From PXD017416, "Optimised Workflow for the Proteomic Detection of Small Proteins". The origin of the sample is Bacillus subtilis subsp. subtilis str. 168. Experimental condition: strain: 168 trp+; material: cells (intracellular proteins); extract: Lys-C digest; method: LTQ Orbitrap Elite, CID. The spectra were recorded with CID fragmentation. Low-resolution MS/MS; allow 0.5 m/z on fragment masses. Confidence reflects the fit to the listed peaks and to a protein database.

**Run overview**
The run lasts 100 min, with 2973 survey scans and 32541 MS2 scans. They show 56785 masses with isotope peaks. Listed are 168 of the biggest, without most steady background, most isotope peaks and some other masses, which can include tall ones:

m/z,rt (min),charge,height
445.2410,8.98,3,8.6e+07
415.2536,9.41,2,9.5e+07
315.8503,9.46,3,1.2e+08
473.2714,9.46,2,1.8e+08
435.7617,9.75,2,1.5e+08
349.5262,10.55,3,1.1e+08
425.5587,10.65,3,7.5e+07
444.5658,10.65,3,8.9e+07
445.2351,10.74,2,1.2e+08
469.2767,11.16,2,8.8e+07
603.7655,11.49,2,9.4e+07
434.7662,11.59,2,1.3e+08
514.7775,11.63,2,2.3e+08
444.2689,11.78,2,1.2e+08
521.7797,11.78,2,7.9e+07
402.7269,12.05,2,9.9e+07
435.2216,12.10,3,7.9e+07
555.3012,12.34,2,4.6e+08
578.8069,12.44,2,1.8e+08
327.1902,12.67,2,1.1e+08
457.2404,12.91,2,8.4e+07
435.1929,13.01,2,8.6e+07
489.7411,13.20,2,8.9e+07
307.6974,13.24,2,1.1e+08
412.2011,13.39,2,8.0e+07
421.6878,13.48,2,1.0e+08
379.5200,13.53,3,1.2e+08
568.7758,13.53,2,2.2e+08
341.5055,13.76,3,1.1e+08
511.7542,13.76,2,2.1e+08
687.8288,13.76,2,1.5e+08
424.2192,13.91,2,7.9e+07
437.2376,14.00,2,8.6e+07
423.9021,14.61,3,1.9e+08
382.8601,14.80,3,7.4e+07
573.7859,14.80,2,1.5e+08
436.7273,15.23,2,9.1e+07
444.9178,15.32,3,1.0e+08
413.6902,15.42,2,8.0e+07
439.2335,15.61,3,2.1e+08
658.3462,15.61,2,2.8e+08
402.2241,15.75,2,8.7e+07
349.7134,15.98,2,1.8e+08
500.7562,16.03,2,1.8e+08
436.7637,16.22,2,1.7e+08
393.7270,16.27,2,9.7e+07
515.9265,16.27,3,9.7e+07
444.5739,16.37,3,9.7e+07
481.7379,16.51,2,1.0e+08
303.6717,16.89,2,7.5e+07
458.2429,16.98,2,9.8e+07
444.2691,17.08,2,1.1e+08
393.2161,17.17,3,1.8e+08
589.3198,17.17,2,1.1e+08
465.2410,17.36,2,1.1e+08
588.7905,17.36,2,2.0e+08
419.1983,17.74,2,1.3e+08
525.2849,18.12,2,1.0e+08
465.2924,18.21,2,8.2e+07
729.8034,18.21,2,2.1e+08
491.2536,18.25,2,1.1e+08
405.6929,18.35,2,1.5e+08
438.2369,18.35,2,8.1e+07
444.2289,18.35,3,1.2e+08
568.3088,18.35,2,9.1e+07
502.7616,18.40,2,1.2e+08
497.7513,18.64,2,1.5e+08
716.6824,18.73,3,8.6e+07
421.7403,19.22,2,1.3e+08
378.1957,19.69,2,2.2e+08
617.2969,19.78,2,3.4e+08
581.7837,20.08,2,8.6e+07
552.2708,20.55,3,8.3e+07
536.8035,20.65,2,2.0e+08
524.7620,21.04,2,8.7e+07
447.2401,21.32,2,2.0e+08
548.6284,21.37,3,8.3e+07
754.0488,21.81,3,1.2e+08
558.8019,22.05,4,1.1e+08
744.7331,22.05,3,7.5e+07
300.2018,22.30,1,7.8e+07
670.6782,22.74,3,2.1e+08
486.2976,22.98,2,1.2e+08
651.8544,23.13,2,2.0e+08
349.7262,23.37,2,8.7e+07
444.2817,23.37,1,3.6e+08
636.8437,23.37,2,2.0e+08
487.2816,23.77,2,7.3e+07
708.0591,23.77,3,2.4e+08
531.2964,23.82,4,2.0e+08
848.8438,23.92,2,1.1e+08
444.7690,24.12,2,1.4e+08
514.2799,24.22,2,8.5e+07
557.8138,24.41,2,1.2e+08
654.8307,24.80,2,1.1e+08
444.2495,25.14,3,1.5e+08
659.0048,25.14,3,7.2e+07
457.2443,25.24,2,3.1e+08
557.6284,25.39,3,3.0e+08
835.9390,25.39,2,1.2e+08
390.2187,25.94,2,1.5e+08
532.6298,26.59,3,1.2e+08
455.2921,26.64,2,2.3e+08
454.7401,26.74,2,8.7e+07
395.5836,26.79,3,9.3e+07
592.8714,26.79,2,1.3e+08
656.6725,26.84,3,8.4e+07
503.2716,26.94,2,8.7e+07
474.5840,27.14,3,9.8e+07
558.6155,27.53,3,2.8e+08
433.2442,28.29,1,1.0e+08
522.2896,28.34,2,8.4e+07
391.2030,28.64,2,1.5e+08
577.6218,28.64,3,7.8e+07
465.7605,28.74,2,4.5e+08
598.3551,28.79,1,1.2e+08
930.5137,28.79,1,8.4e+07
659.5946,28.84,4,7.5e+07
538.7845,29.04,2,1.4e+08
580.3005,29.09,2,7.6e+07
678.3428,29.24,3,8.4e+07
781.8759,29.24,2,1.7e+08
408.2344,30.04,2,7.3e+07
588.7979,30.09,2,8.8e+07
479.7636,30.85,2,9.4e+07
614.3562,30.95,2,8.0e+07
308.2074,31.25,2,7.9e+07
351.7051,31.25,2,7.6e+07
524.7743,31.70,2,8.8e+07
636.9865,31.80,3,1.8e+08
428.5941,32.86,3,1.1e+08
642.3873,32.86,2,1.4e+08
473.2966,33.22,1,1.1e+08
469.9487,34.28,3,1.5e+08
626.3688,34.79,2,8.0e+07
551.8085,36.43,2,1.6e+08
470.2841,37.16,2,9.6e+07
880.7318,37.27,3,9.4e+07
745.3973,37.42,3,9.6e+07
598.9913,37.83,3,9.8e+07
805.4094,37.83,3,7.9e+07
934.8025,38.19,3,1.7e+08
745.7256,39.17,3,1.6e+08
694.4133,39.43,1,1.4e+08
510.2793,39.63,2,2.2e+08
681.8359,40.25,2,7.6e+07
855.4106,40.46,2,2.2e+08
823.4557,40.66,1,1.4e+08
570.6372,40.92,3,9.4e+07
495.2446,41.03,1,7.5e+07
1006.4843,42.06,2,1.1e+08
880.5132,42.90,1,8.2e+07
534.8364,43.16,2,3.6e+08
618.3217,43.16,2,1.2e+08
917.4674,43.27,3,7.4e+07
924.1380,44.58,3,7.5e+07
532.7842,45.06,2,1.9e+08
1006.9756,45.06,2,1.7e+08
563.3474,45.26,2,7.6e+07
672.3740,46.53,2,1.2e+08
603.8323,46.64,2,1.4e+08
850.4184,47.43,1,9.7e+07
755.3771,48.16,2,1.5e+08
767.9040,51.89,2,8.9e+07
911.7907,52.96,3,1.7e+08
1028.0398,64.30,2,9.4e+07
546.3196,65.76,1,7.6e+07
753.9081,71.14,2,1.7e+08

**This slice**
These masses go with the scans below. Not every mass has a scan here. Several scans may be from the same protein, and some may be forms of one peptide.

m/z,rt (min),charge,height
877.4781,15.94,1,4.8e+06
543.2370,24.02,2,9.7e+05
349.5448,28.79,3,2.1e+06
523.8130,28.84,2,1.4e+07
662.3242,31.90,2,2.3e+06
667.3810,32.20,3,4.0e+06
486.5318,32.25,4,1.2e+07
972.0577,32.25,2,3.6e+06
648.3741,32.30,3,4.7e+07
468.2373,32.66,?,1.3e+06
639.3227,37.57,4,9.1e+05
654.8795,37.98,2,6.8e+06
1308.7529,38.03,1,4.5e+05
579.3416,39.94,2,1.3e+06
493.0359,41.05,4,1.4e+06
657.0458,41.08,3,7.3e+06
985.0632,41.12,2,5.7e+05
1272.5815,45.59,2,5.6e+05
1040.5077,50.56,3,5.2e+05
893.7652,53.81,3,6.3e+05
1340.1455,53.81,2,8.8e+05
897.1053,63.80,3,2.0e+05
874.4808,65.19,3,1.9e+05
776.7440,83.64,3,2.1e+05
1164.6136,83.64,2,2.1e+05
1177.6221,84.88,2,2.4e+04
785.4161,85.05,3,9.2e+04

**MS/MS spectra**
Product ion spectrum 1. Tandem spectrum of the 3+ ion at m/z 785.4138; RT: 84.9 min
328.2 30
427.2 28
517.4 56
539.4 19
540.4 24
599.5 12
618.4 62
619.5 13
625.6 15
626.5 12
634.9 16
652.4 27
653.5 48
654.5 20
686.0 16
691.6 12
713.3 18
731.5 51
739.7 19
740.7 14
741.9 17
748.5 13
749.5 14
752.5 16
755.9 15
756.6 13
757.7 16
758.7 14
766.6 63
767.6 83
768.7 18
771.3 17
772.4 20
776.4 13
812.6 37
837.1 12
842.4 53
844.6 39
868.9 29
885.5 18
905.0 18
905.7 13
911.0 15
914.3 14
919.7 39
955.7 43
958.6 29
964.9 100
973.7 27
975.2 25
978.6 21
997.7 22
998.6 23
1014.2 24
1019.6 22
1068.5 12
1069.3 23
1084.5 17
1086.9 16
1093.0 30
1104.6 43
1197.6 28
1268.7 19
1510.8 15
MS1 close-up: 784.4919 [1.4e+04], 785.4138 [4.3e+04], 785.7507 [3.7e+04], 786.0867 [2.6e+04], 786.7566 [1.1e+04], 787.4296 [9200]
Assignment: [Delta:H(2)C(2)]-DGEVTDEILQAALEIITEQLK
Est. probability: 85%
Source protein: Uncharacterized HTH-type transcriptional regulator YqaE (yqaE, P45902)
What each peak is: 328.2 b3, 427.2 b4, 517.4 y4, 599.5 b11^2+, 618.4 y5, 619.5 y5 isotope, 634.9 b12^2+, 691.6 b13^2+, 731.5 y6, 755.9 b14^2+, 772.4 b7, 812.6 b15^2+, 844.6 y7, 868.9 b16^2+, 885.5 b8, 914.3 y16^2+, 919.7 b17^2+, 964.9 y17^2+, 973.7 y8, 975.2 b18-H2O^2+, 998.6 b9, 1014.2 y18^2+, 1104.6 b20^2+, 1197.6 b11, 1268.7 b12, 1510.8 b14

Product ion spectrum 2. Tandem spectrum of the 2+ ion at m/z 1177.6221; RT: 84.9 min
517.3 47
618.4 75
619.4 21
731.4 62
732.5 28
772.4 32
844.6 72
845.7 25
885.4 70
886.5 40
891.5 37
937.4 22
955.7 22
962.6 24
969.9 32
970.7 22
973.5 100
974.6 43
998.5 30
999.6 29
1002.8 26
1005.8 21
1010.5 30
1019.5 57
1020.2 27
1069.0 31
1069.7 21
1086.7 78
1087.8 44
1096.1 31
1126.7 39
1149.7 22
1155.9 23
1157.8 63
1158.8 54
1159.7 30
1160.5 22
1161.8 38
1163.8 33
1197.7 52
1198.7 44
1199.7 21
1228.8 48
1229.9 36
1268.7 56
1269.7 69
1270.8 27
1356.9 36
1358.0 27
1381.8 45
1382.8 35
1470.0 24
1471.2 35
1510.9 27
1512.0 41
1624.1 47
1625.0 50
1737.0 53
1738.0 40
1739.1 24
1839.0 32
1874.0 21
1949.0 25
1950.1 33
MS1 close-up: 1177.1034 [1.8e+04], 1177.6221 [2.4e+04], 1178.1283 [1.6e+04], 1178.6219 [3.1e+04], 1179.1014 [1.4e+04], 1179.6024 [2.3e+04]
Same neutral mass as scan 1, in a different charge state and at about the same time. Recurring here: scan 1's b11, b12, b14, y4, y5, y6, y7 and y8.
Assignment: [Delta:H(2)C(2)]-DGEVTDEILQAALEIITEQLK
Est. probability: 85%
Source protein: Uncharacterized HTH-type transcriptional regulator YqaE (yqaE, P45902)
What each peak is: 517.3 y4, 618.4 y5, 619.4 y5 isotope, 731.4 y6, 732.5 y6 isotope, 772.4 b7, 844.6 y7, 845.7 y7 isotope, 885.4 b8, 886.5 b8 isotope, 955.7 y8-H2O or y17-H2O^2+, 973.5 y8, 974.6 y8 isotope, 998.5 b9, 1069.7 y9-NH3 or y19-H2O^2+, 1086.7 y9, 1087.8 y9 isotope, 1126.7 b10, 1157.8 y10, 1158.8 y10 isotope, 1197.7 b11, 1198.7 b11 isotope, 1228.8 y11, 1229.9 y11 isotope, 1268.7 b12, 1356.9 y12, 1358.0 y12 isotope, 1381.8 b13, 1382.8 b13 isotope, 1470.0 y13, 1510.9 b14, 1624.1 b15, 1625.0 b15 isotope, 1737.0 b16, 1738.0 b16 isotope, 1949.0 b18-H2O

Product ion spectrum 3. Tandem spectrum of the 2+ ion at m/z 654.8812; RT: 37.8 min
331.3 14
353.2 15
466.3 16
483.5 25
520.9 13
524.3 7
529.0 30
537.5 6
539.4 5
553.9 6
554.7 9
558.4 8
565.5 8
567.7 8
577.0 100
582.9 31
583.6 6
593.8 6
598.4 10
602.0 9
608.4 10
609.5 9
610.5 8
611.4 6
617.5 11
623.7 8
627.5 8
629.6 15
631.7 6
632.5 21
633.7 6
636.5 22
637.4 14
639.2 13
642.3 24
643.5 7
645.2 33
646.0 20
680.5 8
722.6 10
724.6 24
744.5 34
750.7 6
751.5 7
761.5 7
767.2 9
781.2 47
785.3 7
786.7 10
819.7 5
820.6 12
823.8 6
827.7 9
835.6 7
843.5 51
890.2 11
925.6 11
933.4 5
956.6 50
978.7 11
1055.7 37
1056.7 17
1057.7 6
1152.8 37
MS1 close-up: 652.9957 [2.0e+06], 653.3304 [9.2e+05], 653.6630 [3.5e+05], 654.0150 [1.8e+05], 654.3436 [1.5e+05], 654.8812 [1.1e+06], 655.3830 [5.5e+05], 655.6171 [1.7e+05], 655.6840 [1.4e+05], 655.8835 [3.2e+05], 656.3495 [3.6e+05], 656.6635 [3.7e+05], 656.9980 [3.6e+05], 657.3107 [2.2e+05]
Assignment: [Carbamidomethyl]-VPVIVDAGIGSPK
Est. probability: 85%
Source protein: Thiazole synthase (thiG, O31618)
What each peak is: 331.3 y3, 353.2 b3, 466.3 b4, 483.5 y5-H2O, 537.5 a5, 558.4 y6, 565.5 b5, 577.0 y12^2+, 629.6 y7, 680.5 b6, 744.5 y8, 751.5 b7, 843.5 y9, 956.6 y10, 978.7 b10, 1055.7 y11, 1056.7 y11 isotope, 1152.8 y12

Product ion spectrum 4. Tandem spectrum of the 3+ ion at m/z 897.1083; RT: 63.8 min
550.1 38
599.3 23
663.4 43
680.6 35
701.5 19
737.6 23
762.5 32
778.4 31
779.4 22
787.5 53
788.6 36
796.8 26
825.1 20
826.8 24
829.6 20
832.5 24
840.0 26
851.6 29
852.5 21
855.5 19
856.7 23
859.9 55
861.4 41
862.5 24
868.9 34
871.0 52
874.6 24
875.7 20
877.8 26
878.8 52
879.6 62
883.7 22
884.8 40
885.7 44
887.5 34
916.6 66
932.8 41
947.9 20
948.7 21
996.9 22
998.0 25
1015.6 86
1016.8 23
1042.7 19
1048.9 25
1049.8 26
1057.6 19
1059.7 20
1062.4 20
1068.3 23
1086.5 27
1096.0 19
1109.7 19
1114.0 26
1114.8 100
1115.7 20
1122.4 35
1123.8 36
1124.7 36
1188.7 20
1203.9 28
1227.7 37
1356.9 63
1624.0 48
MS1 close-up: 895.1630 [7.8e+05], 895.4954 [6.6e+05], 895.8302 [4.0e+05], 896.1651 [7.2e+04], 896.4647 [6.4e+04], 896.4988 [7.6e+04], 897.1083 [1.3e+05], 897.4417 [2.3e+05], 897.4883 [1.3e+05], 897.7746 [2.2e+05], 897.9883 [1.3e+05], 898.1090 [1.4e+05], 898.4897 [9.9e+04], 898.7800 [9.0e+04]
Assignment: [Delta:H(2)C(2)]-DAAYAMELGADGVLLNTAVSGADDPVK
Est. probability: 40%
Source protein: Thiazole synthase (thiG, O31618), if the peptide is right
What each peak is: 701.5 y7, 778.4 y16^2+ or b7, 887.5 y9, 1086.5 y22^2+, 1122.4 y23^2+, 1203.9 y24^2+

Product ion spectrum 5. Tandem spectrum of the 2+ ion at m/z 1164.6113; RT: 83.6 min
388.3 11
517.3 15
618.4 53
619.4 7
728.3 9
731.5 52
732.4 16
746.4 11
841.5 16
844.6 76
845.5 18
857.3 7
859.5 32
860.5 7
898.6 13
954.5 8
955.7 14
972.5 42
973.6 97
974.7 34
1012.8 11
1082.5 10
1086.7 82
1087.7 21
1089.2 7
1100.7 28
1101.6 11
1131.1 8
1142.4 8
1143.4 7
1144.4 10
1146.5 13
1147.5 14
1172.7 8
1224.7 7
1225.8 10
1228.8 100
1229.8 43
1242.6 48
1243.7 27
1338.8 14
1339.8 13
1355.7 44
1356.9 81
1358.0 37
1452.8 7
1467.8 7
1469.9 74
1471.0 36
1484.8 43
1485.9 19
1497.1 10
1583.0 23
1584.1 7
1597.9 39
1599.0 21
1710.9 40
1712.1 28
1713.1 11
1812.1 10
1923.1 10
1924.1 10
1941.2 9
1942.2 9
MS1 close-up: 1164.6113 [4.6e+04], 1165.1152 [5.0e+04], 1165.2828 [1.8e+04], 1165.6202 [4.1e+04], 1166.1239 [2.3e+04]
Relative to scan 1, the neutral mass is about 26.01 Da lighter. Recurring here: scan 1's y4, y5, y6, y7 and y8. Shifted by that mass: that scan's b7 to 746.4, b8 to 859.5, b9 to 972.5, b12 to 1242.6, b14 to 1484.8.
Assignment: DGEVTDEILQAALEIITEQLK
Est. probability: 99%
Source protein: Uncharacterized HTH-type transcriptional regulator YqaE (yqaE, P45902)
What each peak is: 388.3 y3, 517.3 y4, 618.4 y5, 619.4 y5 isotope, 728.3 b7-H2O, 731.5 y6, 732.4 y6 isotope, 746.4 b7, 841.5 b8-H2O, 844.6 y7, 845.5 y7 isotope, 859.5 b8, 860.5 b8 isotope, 954.5 b9-H2O, 955.7 y17-H2O^2+ or y8-H2O, 972.5 b9, 973.6 y8, 974.7 y8 isotope, 1082.5 b10-H2O, 1086.7 y9, 1087.7 y9 isotope, 1100.7 b10, 1101.6 b10 isotope, 1224.7 b12-H2O, 1228.8 y11, 1229.8 y11 isotope, 1242.6 b12, 1243.7 b12 isotope, 1338.8 y12-H2O or b13-NH3, 1355.7 b13, 1356.9 y12, 1358.0 y12 isotope, 1452.8 y13-NH3, 1467.8 b14-NH3, 1469.9 y13, 1471.0 y13 isotope, 1484.8 b14, 1485.9 b14 isotope, 1583.0 y14, 1584.1 y14 isotope, 1597.9 b15, 1599.0 b15 isotope, 1710.9 b16, 1712.1 y15, 1713.1 y15 isotope, 1812.1 b17, 1923.1 b18-H2O, 1924.1 b18-H2O isotope

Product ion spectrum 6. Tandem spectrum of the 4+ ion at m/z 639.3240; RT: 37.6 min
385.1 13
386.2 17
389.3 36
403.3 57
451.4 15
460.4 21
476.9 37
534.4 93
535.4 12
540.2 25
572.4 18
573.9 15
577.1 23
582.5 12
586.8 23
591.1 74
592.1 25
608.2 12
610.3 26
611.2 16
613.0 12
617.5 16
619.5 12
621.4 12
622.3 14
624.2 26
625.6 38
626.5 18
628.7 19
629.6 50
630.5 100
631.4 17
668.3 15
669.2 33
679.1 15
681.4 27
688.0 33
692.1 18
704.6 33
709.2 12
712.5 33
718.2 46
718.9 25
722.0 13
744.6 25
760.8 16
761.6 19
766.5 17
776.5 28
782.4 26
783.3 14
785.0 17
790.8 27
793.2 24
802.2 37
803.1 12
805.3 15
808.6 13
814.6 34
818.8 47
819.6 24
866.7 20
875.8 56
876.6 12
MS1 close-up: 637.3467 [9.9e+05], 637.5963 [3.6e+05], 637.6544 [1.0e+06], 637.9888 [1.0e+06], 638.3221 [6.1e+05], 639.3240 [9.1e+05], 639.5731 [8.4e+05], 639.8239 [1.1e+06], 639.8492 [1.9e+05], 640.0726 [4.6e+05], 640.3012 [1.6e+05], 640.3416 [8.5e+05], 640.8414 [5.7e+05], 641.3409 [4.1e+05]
Assignment: LAERTPHFDLVGAIDHTYDQQK
Est. probability: 99%
Source protein: 4-hydroxy-tetrahydrodipicolinate reductase (dapB, P42976)
What each peak is: 403.3 y3, 476.9 b8^2+, 534.4 b9^2+, 591.1 b10^2+, 625.6 b17^3+, 668.3 b6, 669.2 b12^2+, 681.4 y5, 688.0 y12^2+, 704.6 b13^2+, 718.2 b19^3+, 744.6 y13^2+, 782.4 y6, 783.3 y6 isotope, 802.2 y14^2+, 814.6 y21^3+, 818.8 b15^2+, 875.8 y15^2+

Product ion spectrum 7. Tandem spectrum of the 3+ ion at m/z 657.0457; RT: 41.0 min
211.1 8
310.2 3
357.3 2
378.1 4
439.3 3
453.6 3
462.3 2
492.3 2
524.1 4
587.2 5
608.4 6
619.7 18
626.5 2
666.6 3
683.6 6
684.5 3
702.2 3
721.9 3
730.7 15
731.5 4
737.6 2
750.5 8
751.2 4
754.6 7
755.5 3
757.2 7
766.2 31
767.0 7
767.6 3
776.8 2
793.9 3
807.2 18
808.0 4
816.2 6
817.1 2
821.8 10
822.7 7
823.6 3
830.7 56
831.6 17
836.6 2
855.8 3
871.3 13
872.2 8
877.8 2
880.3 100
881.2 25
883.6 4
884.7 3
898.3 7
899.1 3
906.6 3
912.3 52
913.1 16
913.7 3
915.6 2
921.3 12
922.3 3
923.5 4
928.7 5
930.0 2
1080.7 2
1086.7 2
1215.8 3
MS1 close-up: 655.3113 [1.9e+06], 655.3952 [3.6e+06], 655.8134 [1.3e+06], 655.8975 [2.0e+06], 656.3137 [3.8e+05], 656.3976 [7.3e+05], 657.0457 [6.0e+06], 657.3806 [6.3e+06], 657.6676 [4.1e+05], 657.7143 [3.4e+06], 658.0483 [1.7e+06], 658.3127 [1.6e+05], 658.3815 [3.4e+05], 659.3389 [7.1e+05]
Assignment: [Delta:H(2)C(2)]-LAVEAGRLSYEAGRIPLK
Est. probability: 80%
Source protein: Thiazole synthase (thiG, O31618), if the peptide is right
What each peak is: 211.1 b2, 310.2 b3, 357.3 y3, 439.3 b4, 492.3 b5-H2O, 524.1 y9^2+, 626.5 y5, 683.6 y6, 684.5 y6 isotope, 702.2 y12^2+, 730.7 y13^2+, 750.5 b14^2+, 754.6 y7, 755.5 y7 isotope, 766.2 y14^2+, 807.2 b15^2+, 821.8 y15-H2O^2+, 830.7 y15^2+, 836.6 b8, 855.8 b16^2+, 871.3 y16-H2O^2+, 880.3 y16^2+, 883.6 y8, 912.3 b17^2+, 915.6 y17^2+, 923.5 b9, 1086.7 b10, 1215.8 b11

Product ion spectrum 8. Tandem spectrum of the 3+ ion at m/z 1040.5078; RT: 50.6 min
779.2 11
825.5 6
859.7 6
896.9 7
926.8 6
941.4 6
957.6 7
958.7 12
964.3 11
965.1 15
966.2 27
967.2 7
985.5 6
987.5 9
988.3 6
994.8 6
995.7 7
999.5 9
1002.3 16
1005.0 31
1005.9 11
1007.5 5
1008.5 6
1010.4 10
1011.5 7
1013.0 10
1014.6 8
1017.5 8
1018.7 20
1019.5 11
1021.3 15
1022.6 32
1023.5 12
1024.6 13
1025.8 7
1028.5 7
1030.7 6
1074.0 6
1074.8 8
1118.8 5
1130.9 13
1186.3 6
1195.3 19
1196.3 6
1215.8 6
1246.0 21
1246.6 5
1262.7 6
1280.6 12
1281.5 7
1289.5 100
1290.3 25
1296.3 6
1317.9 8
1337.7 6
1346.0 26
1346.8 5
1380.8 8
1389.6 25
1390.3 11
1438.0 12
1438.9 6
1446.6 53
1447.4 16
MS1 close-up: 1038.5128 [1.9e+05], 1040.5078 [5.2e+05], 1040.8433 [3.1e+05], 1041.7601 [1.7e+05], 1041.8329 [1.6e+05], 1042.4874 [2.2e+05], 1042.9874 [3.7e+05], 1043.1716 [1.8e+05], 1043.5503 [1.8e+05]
Assignment: NLNSISTEITDMQDRLN[Deamidated]TIENRYYSK
Est. probability: 35%
Close rivals: NLNSISTEITDMQ[Deamidated]DRLNTIENRYYSK 20%; NLNSISTEITDMQDRLNTIEN[Deamidated]RYYSK 20%; NLN[Deamidated]SISTEITDMQDRLNTIENRYYSK 10%
Source protein: Flagellar hook-associated protein 2 (fliD, P39738)
What each peak is (first sequence): 941.4 y7-H2O, 965.1 b17-H2O^2+ or y24^3+, 1130.9 y18^2+, 1246.0 y20^2+, 1280.6 b22^2+ or y21-H2O^2+, 1289.5 y21^2+, 1389.6 y23^2+, 1446.6 y24^2+

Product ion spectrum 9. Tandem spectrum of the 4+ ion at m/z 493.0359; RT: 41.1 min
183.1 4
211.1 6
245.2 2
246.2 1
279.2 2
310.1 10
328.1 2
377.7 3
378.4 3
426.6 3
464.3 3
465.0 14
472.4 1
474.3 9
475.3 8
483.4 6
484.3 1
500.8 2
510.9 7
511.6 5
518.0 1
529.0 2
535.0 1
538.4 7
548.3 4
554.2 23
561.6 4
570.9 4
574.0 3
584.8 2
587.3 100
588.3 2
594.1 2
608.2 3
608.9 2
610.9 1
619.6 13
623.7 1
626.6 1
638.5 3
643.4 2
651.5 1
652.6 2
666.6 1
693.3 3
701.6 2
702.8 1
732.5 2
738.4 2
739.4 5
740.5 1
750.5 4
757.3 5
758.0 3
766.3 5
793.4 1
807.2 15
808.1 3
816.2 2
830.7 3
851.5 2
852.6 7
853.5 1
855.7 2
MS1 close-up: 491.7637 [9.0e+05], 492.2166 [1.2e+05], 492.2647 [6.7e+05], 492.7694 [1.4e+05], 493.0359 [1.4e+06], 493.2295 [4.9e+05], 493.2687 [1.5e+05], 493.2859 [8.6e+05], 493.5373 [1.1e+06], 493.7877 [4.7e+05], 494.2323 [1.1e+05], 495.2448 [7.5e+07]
Assignment: [Delta:H(2)C(2)]-LAVEAGRLSYEAGRIPLK
Est. probability: 80%
Source protein: Thiazole synthase (thiG, O31618), if the peptide is right
What each peak is: 183.1 a2, 211.1 b2, 310.1 b3, 554.2 y15^3+, 587.3 y16^3+, 750.5 b14^2+, 807.2 b15^2+, 830.7 y15^2+

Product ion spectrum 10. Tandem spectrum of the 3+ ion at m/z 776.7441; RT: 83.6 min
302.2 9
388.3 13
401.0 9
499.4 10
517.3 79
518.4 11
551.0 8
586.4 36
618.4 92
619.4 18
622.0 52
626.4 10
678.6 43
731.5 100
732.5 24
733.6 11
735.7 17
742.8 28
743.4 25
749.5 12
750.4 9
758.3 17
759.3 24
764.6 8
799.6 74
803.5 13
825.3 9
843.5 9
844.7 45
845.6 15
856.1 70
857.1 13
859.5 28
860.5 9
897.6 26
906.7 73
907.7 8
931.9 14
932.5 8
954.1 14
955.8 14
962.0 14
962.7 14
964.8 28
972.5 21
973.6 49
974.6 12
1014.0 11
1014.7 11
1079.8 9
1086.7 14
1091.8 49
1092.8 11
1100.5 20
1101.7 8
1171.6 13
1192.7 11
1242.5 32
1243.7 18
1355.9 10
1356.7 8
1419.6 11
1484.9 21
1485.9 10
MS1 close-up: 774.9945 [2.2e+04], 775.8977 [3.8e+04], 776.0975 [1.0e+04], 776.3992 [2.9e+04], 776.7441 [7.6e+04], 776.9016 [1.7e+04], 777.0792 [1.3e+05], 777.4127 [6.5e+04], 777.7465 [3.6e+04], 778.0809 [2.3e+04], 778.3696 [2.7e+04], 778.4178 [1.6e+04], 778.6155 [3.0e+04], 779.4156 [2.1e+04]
The same neutral mass as scan 5, at another charge and at about the same time. Recurring here: that scan's b13, y3, y4, y5, y6, y7, y8 and y9.
Assignment: DGEVTDEILQAALEIITEQLK
Est. probability: 99%
Source protein: Uncharacterized HTH-type transcriptional regulator YqaE (yqaE, P45902)
What each peak is: 302.2 b3, 388.3 y3, 499.4 y4-H2O, 517.3 y4, 518.4 y4 isotope, 551.0 b10^2+, 586.4 b11^2+, 618.4 y5, 619.4 y5 isotope, 622.0 b12^2+, 678.6 b13^2+, 731.5 y6, 732.5 y6 isotope, 735.7 y13^2+, 742.8 b14^2+, 799.6 b15^2+, 844.7 y7, 845.6 y7 isotope, 856.1 b16^2+, 859.5 b8, 860.5 b8 isotope, 897.6 b17-H2O^2+, 906.7 b17^2+, 962.0 b18-H2O^2+, 964.8 y17^2+, 972.5 b9, 973.6 y8, 974.6 y8 isotope, 1014.0 y18^2+, 1086.7 y9, 1091.8 b20^2+, 1100.5 b10, 1101.7 b10 isotope, 1171.6 b11, 1242.5 b12, 1243.7 b12 isotope, 1355.9 b13

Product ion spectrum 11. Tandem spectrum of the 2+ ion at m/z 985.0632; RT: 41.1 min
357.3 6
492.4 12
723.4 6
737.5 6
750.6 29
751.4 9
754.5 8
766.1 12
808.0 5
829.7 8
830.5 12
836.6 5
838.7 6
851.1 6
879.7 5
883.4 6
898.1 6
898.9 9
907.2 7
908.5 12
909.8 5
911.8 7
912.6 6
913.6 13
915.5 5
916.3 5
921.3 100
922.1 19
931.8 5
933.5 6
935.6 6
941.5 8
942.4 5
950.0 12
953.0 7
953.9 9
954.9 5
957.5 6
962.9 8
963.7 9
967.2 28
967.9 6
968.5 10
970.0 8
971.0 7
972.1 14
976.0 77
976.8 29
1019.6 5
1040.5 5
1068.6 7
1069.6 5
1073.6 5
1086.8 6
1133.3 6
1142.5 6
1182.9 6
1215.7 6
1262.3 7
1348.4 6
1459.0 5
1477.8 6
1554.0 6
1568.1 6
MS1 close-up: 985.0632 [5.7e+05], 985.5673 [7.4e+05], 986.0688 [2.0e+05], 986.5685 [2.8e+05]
Assignment: [Delta:H(2)C(2)]-LAVEAGRLSYEAGRIPLK
Est. probability: 85%
Source protein: Thiazole synthase (thiG, O31618)
What each peak is: 357.3 y3, 492.4 b5-H2O, 723.4 b7, 737.5 y7-NH3, 750.6 b14^2+, 754.5 y7, 766.1 y14^2+, 830.5 y15^2+, 836.6 b8, 883.4 y8, 976.0 precursor-H2O^2+, 1068.6 b10-H2O, 1215.7 b11

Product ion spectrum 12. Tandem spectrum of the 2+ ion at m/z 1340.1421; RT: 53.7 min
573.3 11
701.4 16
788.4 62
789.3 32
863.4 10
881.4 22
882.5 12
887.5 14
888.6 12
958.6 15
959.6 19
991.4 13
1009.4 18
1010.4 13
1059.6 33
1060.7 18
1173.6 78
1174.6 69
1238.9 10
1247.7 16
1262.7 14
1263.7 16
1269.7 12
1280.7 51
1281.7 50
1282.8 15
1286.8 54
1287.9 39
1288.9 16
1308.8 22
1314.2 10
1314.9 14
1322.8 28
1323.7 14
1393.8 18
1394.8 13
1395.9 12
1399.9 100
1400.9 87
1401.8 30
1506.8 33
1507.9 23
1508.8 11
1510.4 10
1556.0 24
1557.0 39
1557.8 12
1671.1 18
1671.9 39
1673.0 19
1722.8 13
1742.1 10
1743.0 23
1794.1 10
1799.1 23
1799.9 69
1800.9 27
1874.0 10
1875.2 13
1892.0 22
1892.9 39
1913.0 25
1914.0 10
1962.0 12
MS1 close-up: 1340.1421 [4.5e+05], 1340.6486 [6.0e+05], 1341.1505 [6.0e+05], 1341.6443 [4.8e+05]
Assignment: DAAYAM[Oxidation]ELGADGVLLNTAVSGADDPVK
Est. probability: 99%
Source protein: Thiazole synthase (thiG, O31618)
What each peak is: 573.3 y5, 701.4 y7, 788.4 y8, 789.3 y8 isotope, 863.4 b8-H2O, 881.4 b8, 882.5 b8 isotope, 887.5 y9, 958.6 y10, 1009.4 b10, 1010.4 b10 isotope, 1059.6 y11, 1060.7 y11 isotope, 1173.6 y12, 1174.6 y12 isotope, 1262.7 b13-H2O, 1269.7 y13-NH3, 1280.7 b13, 1281.7 b13 isotope, 1286.8 y13, 1287.9 y13 isotope, 1393.8 b14, 1394.8 b14 isotope, 1399.9 y14, 1400.9 y14 isotope, 1506.8 b15, 1507.9 b15 isotope, 1556.0 y16, 1671.1 y17, 1799.1 y19, 1874.0 b19-H2O, 1892.0 b19, 1962.0 b20-NH3

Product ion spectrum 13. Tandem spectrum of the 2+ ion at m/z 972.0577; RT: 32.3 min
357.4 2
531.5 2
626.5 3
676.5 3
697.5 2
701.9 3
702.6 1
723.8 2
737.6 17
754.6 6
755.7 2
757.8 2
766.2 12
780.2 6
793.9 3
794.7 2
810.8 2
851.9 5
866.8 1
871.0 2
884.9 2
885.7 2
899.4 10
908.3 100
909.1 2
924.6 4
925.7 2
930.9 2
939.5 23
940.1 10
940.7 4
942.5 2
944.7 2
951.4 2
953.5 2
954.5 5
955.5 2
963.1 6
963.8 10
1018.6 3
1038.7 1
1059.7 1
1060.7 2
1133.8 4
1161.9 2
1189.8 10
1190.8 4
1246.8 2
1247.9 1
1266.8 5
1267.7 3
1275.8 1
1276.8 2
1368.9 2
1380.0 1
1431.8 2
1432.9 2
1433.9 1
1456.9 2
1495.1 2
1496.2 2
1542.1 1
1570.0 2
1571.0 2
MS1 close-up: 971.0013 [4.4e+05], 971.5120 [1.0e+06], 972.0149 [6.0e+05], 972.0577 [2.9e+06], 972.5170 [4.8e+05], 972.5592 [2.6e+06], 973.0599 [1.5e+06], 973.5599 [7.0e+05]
Relative to scan 11, the neutral mass is about 26.01 Da lighter. The peaks in common include scan 11's y7 and y14^2+. Moved by the same mass: that scan's b11 to 1189.8.
Assignment: LAVEAGRLSYEAGRIPLK
Est. probability: 99%
Source protein: Thiazole synthase (thiG, O31618)
What each peak is: 626.5 y5, 701.9 y12^2+, 737.6 y7-NH3 or b14^2+, 754.6 y7, 755.7 y7 isotope, 766.2 y14^2+, 899.4 b17^2+, 1133.8 y10, 1189.8 b11, 1190.8 b11 isotope, 1246.8 y11, 1247.9 y11 isotope

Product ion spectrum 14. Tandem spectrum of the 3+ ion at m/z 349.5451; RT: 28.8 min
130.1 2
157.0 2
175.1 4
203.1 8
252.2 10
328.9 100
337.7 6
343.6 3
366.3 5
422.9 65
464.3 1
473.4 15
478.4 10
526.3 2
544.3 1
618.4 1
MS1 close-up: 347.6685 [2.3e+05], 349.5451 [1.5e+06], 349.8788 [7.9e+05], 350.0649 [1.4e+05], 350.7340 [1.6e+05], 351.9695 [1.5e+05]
Assignment: TTLLDSIRK
Est. probability: 99%
Source protein: Translation initiation factor IF-2 (infB, P17889)
What each peak is: 175.1 a2, 203.1 b2, 252.2 y4^2+, 343.6 precursor-H2O^3+, 366.3 y6^2+, 422.9 y7^2+, 473.4 y8^2+, 544.3 b5, 618.4 y5

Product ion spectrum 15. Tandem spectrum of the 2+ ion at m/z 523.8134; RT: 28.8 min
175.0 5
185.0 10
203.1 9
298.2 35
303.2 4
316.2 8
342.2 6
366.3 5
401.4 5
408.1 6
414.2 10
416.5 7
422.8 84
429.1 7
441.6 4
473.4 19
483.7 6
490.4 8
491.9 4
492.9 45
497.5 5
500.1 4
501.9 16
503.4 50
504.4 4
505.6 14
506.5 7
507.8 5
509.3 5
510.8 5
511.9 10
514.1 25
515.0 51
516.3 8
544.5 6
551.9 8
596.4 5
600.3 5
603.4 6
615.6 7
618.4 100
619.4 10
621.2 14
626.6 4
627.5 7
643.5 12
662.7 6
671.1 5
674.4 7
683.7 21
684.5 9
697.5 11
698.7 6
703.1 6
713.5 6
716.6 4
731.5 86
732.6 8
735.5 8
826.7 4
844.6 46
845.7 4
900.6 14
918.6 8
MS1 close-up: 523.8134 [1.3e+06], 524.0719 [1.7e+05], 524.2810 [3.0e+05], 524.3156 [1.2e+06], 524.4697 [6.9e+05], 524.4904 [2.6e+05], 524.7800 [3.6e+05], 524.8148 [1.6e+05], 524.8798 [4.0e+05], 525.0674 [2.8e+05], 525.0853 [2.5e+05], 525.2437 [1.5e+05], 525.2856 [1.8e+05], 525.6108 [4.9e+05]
Same neutral mass as scan 14, in a different charge state and at about the same time. Recurring here: that scan's b2, b5, y5, y6^2+, y7^2+ and y8^2+.
Assignment: TTLLDSIRK
Est. probability: 99%
Source protein: Translation initiation factor IF-2 (infB, P17889)
What each peak is: 185.0 b2-H2O, 203.1 b2, 298.2 b3-H2O, 303.2 y2, 316.2 b3, 366.3 y6^2+, 401.4 a4, 416.5 y3, 422.8 y7^2+, 473.4 y8^2+, 503.4 y4, 504.4 y4 isotope, 515.0 precursor-H2O^2+, 544.5 b5, 600.3 y5-H2O, 603.4 a6, 618.4 y5, 619.4 y5 isotope, 713.5 y6-H2O, 731.5 y6, 732.6 y6 isotope, 826.7 y7-H2O, 844.6 y7, 845.7 y7 isotope, 900.6 b8

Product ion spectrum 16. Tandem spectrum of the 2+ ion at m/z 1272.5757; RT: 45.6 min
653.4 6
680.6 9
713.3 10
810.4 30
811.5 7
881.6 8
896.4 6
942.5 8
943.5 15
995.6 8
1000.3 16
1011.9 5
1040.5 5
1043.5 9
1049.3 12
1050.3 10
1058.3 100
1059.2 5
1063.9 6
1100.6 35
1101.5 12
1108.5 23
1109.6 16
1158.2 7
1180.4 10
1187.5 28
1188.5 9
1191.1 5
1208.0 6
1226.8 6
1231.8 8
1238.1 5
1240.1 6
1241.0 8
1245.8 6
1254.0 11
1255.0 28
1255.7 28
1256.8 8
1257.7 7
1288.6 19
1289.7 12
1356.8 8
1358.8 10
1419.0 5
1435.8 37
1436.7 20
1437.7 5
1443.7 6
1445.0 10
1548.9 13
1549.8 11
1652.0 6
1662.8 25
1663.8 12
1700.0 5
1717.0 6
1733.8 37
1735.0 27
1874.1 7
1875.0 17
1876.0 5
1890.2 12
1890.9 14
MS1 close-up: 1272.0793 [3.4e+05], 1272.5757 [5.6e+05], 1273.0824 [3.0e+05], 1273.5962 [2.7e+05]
Assignment: IAEDPQGVANLFTSGTNDSNYSDK picked at isotope +1
Est. probability: 70%
Close rivals: IAEDPQGVAN[Deamidated]LFTSGTNDSNYSDK 5%; IAEDPQGVANLFTSGTN[Deamidated]DSNYSDK 5%
Source protein: Flagellar hook-associated protein 2 (fliD, P39738)
What each peak is (first sequence): 713.3 y6, 810.4 b8, 811.5 b8 isotope, 881.6 b9, 942.5 y8, 995.6 b10, 1043.5 y9, 1049.3 y20-H2O^2+, 1058.3 y20^2+, 1100.6 y10, 1101.5 y10 isotope, 1180.4 y22^2+, 1187.5 y11, 1188.5 y11 isotope, 1255.7 b12, 1256.8 b12 isotope, 1288.6 y12, 1289.7 y12 isotope, 1356.8 b13, 1435.8 y13, 1436.7 y13 isotope, 1443.7 b14, 1548.9 y14, 1549.8 y14 isotope, 1662.8 y15, 1663.8 y15 isotope, 1733.8 y16, 1735.0 y16 isotope

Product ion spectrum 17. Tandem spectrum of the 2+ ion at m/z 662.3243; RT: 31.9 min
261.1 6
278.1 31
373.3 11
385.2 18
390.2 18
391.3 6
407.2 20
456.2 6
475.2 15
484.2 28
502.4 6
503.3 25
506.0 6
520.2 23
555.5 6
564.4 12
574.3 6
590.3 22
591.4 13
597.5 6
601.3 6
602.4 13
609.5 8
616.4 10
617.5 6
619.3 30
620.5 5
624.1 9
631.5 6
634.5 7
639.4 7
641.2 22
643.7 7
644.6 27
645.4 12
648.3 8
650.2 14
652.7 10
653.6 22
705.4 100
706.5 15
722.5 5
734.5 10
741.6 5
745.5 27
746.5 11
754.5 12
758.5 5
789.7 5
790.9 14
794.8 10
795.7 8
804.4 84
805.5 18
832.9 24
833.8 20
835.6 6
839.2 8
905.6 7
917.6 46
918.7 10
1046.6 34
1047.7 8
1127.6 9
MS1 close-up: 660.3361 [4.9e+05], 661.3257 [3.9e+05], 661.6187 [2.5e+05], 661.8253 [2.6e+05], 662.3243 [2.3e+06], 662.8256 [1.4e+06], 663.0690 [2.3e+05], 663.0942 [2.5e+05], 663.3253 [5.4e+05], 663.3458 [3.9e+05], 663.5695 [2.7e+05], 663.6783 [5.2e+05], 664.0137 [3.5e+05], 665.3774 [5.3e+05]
Assignment: YNELVDSLNEK
Est. probability: 99%
Source protein: Flagellar hook-associated protein 2 (fliD, P39738)
What each peak is: 261.1 b2-NH3, 278.1 b2, 390.2 y3, 391.3 y3 isotope, 407.2 b3, 503.3 y4, 520.2 b4, 590.3 y5, 601.3 b5-H2O, 602.4 b5-NH3, 619.3 b5, 705.4 y6, 706.5 y6 isotope, 734.5 b6, 804.4 y7, 805.5 y7 isotope, 917.6 y8, 918.7 y8 isotope, 1046.6 y9, 1047.7 y9 isotope

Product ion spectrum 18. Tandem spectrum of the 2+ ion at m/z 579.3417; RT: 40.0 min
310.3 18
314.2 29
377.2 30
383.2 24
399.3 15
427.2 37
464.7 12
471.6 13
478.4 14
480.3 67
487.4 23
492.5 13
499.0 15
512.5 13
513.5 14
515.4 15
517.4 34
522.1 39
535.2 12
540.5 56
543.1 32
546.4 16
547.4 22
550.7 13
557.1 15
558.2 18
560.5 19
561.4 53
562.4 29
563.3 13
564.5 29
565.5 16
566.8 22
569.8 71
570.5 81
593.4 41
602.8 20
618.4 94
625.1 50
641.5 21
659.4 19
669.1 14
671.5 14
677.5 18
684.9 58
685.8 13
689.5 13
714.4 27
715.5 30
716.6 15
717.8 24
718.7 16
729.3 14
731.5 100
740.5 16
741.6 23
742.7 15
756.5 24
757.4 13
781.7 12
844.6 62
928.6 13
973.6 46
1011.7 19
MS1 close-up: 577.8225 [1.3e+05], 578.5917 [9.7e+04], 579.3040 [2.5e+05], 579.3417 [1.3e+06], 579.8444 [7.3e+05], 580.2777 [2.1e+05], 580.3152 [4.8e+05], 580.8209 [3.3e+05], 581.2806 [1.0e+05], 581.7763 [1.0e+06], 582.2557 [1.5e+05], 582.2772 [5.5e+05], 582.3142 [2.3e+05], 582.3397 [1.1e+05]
Against scan 5, this peptide measures about 1170.54 Da lighter. Shared peaks include scan 5's y4, y5, y6, y7 and y8. Moved by the same mass: that scan's b14 to 314.2 (b3 here), b15 to 427.2 (b4 here), b16 to 540.5 (b5 here), b17 to 641.5 (b6 here).
Assignment: ALEIITEQLK
Est. probability: 99%
Source protein: Uncharacterized HTH-type transcriptional regulator YqaE (yqaE, P45902)
What each peak is: 314.2 b3, 399.3 a4, 427.2 b4, 487.4 y8^2+, 517.4 y4, 540.5 b5, 570.5 precursor-H2O^2+, 618.4 y5, 641.5 b6, 714.4 y6-NH3, 731.5 y6, 844.6 y7, 973.6 y8, 1011.7 b9

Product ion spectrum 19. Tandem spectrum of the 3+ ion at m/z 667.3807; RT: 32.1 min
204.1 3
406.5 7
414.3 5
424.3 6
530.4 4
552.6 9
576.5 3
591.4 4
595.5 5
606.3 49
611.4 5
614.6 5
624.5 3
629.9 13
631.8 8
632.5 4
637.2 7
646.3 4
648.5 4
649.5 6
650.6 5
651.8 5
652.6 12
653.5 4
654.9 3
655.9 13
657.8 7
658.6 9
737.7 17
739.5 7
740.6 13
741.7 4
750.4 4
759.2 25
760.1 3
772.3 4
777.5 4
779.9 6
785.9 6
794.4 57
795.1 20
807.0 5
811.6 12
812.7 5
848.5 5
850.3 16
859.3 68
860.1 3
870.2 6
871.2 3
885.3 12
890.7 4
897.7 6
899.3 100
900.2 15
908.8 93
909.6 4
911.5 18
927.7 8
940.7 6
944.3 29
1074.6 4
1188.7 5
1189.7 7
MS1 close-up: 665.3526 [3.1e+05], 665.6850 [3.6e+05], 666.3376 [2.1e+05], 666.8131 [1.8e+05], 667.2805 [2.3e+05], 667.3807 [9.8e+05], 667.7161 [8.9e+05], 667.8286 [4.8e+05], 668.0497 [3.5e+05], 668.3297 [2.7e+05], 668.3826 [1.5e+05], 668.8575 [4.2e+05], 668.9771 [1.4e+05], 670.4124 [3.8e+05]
Assignment: unidentified

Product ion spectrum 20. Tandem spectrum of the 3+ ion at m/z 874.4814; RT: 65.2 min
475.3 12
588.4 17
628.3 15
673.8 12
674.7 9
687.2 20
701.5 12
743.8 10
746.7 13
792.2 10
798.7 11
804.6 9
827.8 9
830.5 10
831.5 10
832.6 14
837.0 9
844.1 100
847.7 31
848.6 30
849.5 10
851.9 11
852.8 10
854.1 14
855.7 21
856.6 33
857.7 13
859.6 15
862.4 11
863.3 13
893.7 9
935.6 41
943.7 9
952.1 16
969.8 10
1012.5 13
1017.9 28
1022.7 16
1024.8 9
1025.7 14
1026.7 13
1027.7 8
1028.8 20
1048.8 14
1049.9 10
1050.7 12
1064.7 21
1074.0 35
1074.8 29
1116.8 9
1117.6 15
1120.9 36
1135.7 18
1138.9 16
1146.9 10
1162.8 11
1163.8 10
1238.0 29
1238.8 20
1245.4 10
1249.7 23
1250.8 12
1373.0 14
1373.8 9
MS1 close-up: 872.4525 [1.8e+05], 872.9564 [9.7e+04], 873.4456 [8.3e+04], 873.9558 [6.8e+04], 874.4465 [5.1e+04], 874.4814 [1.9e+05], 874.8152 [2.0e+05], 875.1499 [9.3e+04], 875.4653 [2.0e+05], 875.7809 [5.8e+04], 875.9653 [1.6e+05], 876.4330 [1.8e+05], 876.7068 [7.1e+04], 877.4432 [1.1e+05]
Assignment: PGASPIGSGQGILNPLNLSFIIEQAK
Est. probability: 99%
Source protein: Thiazole synthase (thiG, O31618)
What each peak is: 475.3 y4, 588.4 y5, 687.2 y12^2+, 701.5 y6, 830.5 y7-H2O, 844.1 b18^2+, 848.6 y7, 849.5 y7 isotope, 856.6 y15^2+, 935.6 y8, 952.1 b20-H2O^2+, 1074.0 b22^2+, 1135.7 b13, 1138.9 b23^2+, 1162.8 y10, 1249.7 b14, 1250.8 b14 isotope, 1373.0 y12, 1373.8 y12 isotope

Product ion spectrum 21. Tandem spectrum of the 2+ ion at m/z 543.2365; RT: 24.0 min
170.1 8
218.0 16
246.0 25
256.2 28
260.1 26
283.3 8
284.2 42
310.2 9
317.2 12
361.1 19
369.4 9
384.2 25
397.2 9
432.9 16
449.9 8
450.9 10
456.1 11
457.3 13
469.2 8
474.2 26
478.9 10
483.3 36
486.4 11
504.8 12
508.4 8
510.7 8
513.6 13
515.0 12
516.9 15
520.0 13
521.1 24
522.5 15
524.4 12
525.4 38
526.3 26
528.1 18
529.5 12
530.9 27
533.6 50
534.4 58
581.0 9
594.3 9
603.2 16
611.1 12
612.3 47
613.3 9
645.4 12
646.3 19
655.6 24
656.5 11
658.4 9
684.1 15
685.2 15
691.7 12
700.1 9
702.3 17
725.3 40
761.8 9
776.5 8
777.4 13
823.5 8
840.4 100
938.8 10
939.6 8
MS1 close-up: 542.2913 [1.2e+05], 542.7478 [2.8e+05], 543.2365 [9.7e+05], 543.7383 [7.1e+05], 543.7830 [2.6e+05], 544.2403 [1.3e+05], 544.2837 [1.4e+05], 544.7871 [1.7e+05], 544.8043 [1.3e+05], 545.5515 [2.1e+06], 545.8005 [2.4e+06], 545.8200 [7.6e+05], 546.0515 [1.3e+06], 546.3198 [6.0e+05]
Assignment: NMDLEVNNH
Est. probability: 99%
Source protein: Translation initiation factor IF-2 (infB, P17889)
What each peak is: 246.0 b2, 361.1 b3, 384.2 y3, 474.2 b4, 483.3 y4, 486.4 y8^2+, 534.4 precursor-H2O^2+, 594.3 y5-H2O, 603.2 b5, 612.3 y5, 613.3 y5 isotope, 702.3 b6, 725.3 y6, 823.5 y7-NH3, 840.4 y7

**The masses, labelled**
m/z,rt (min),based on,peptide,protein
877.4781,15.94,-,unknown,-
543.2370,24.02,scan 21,NMDLEVNNH,infB
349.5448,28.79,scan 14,TTLLDSIRK,infB
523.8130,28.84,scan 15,TTLLDSIRK,infB
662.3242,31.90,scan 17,YNELVDSLNEK,fliD
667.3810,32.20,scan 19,unknown,-
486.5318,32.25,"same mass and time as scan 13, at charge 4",LAVEAGRLSYEAGRIPLK,thiG
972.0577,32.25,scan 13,LAVEAGRLSYEAGRIPLK,thiG
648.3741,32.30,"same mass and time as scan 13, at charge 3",LAVEAGRLSYEAGRIPLK,thiG
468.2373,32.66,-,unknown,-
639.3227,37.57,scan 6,LAERTPHFDLVGAIDHTYDQQK,dapB
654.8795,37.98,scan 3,[Carbamidomethyl]-VPVIVDAGIGSPK,thiG
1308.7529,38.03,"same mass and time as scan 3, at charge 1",[Carbamidomethyl]-VPVIVDAGIGSPK,thiG
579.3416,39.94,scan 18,ALEIITEQLK,yqaE
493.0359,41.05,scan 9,[Delta:H(2)C(2)]-LAVEAGRLSYEAGRIPLK (uncertain),"thiG, if the peptide is right"
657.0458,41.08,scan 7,[Delta:H(2)C(2)]-LAVEAGRLSYEAGRIPLK (uncertain),"thiG, if the peptide is right"
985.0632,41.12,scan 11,[Delta:H(2)C(2)]-LAVEAGRLSYEAGRIPLK,thiG
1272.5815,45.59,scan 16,IAEDPQGVANLFTSGTNDSNYSDK picked at isotope +1 (modification uncertain),fliD
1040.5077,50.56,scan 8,NLNSISTEITDMQDRLN[Deamidated]TIENRYYSK (uncertain),fliD
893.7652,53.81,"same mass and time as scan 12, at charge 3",DAAYAM[Oxidation]ELGADGVLLNTAVSGADDPVK,thiG
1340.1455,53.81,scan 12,DAAYAM[Oxidation]ELGADGVLLNTAVSGADDPVK,thiG
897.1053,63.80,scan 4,[Delta:H(2)C(2)]-DAAYAMELGADGVLLNTAVSGADDPVK (only a guess),"thiG, if the peptide is right"
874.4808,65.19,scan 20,PGASPIGSGQGILNPLNLSFIIEQAK,thiG
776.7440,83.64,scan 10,DGEVTDEILQAALEIITEQLK,yqaE
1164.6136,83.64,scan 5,DGEVTDEILQAALEIITEQLK,yqaE
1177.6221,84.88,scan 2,[Delta:H(2)C(2)]-DGEVTDEILQAALEIITEQLK,yqaE
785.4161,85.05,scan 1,[Delta:H(2)C(2)]-DGEVTDEILQAALEIITEQLK,yqaE

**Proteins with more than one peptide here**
- Scans 1, 2, 5, 10 and 18: 2 peptides of Uncharacterized HTH-type transcriptional regulator YqaE (yqaE, P45902). These scans cover residues 89-109 of its 116 residues.
- Scans 3, 11, 12, 13 and 20: 4 peptides of Thiazole synthase (thiG, O31618). These scans cover residues 153-218 and 225-242 of its 256 residues. Scans 4, 7 and 9 may belong here too.
- Scans 8, 16 and 17: 3 peptides of Flagellar hook-associated protein 2 (fliD, P39738). These scans cover residues 285-295, 390-413 and 449-474 of its 498 residues.
- Scans 14, 15 and 21: 2 peptides of Translation initiation factor IF-2 (infB, P17889). These scans cover residues 26-34 and 233-241 of its 716 residues.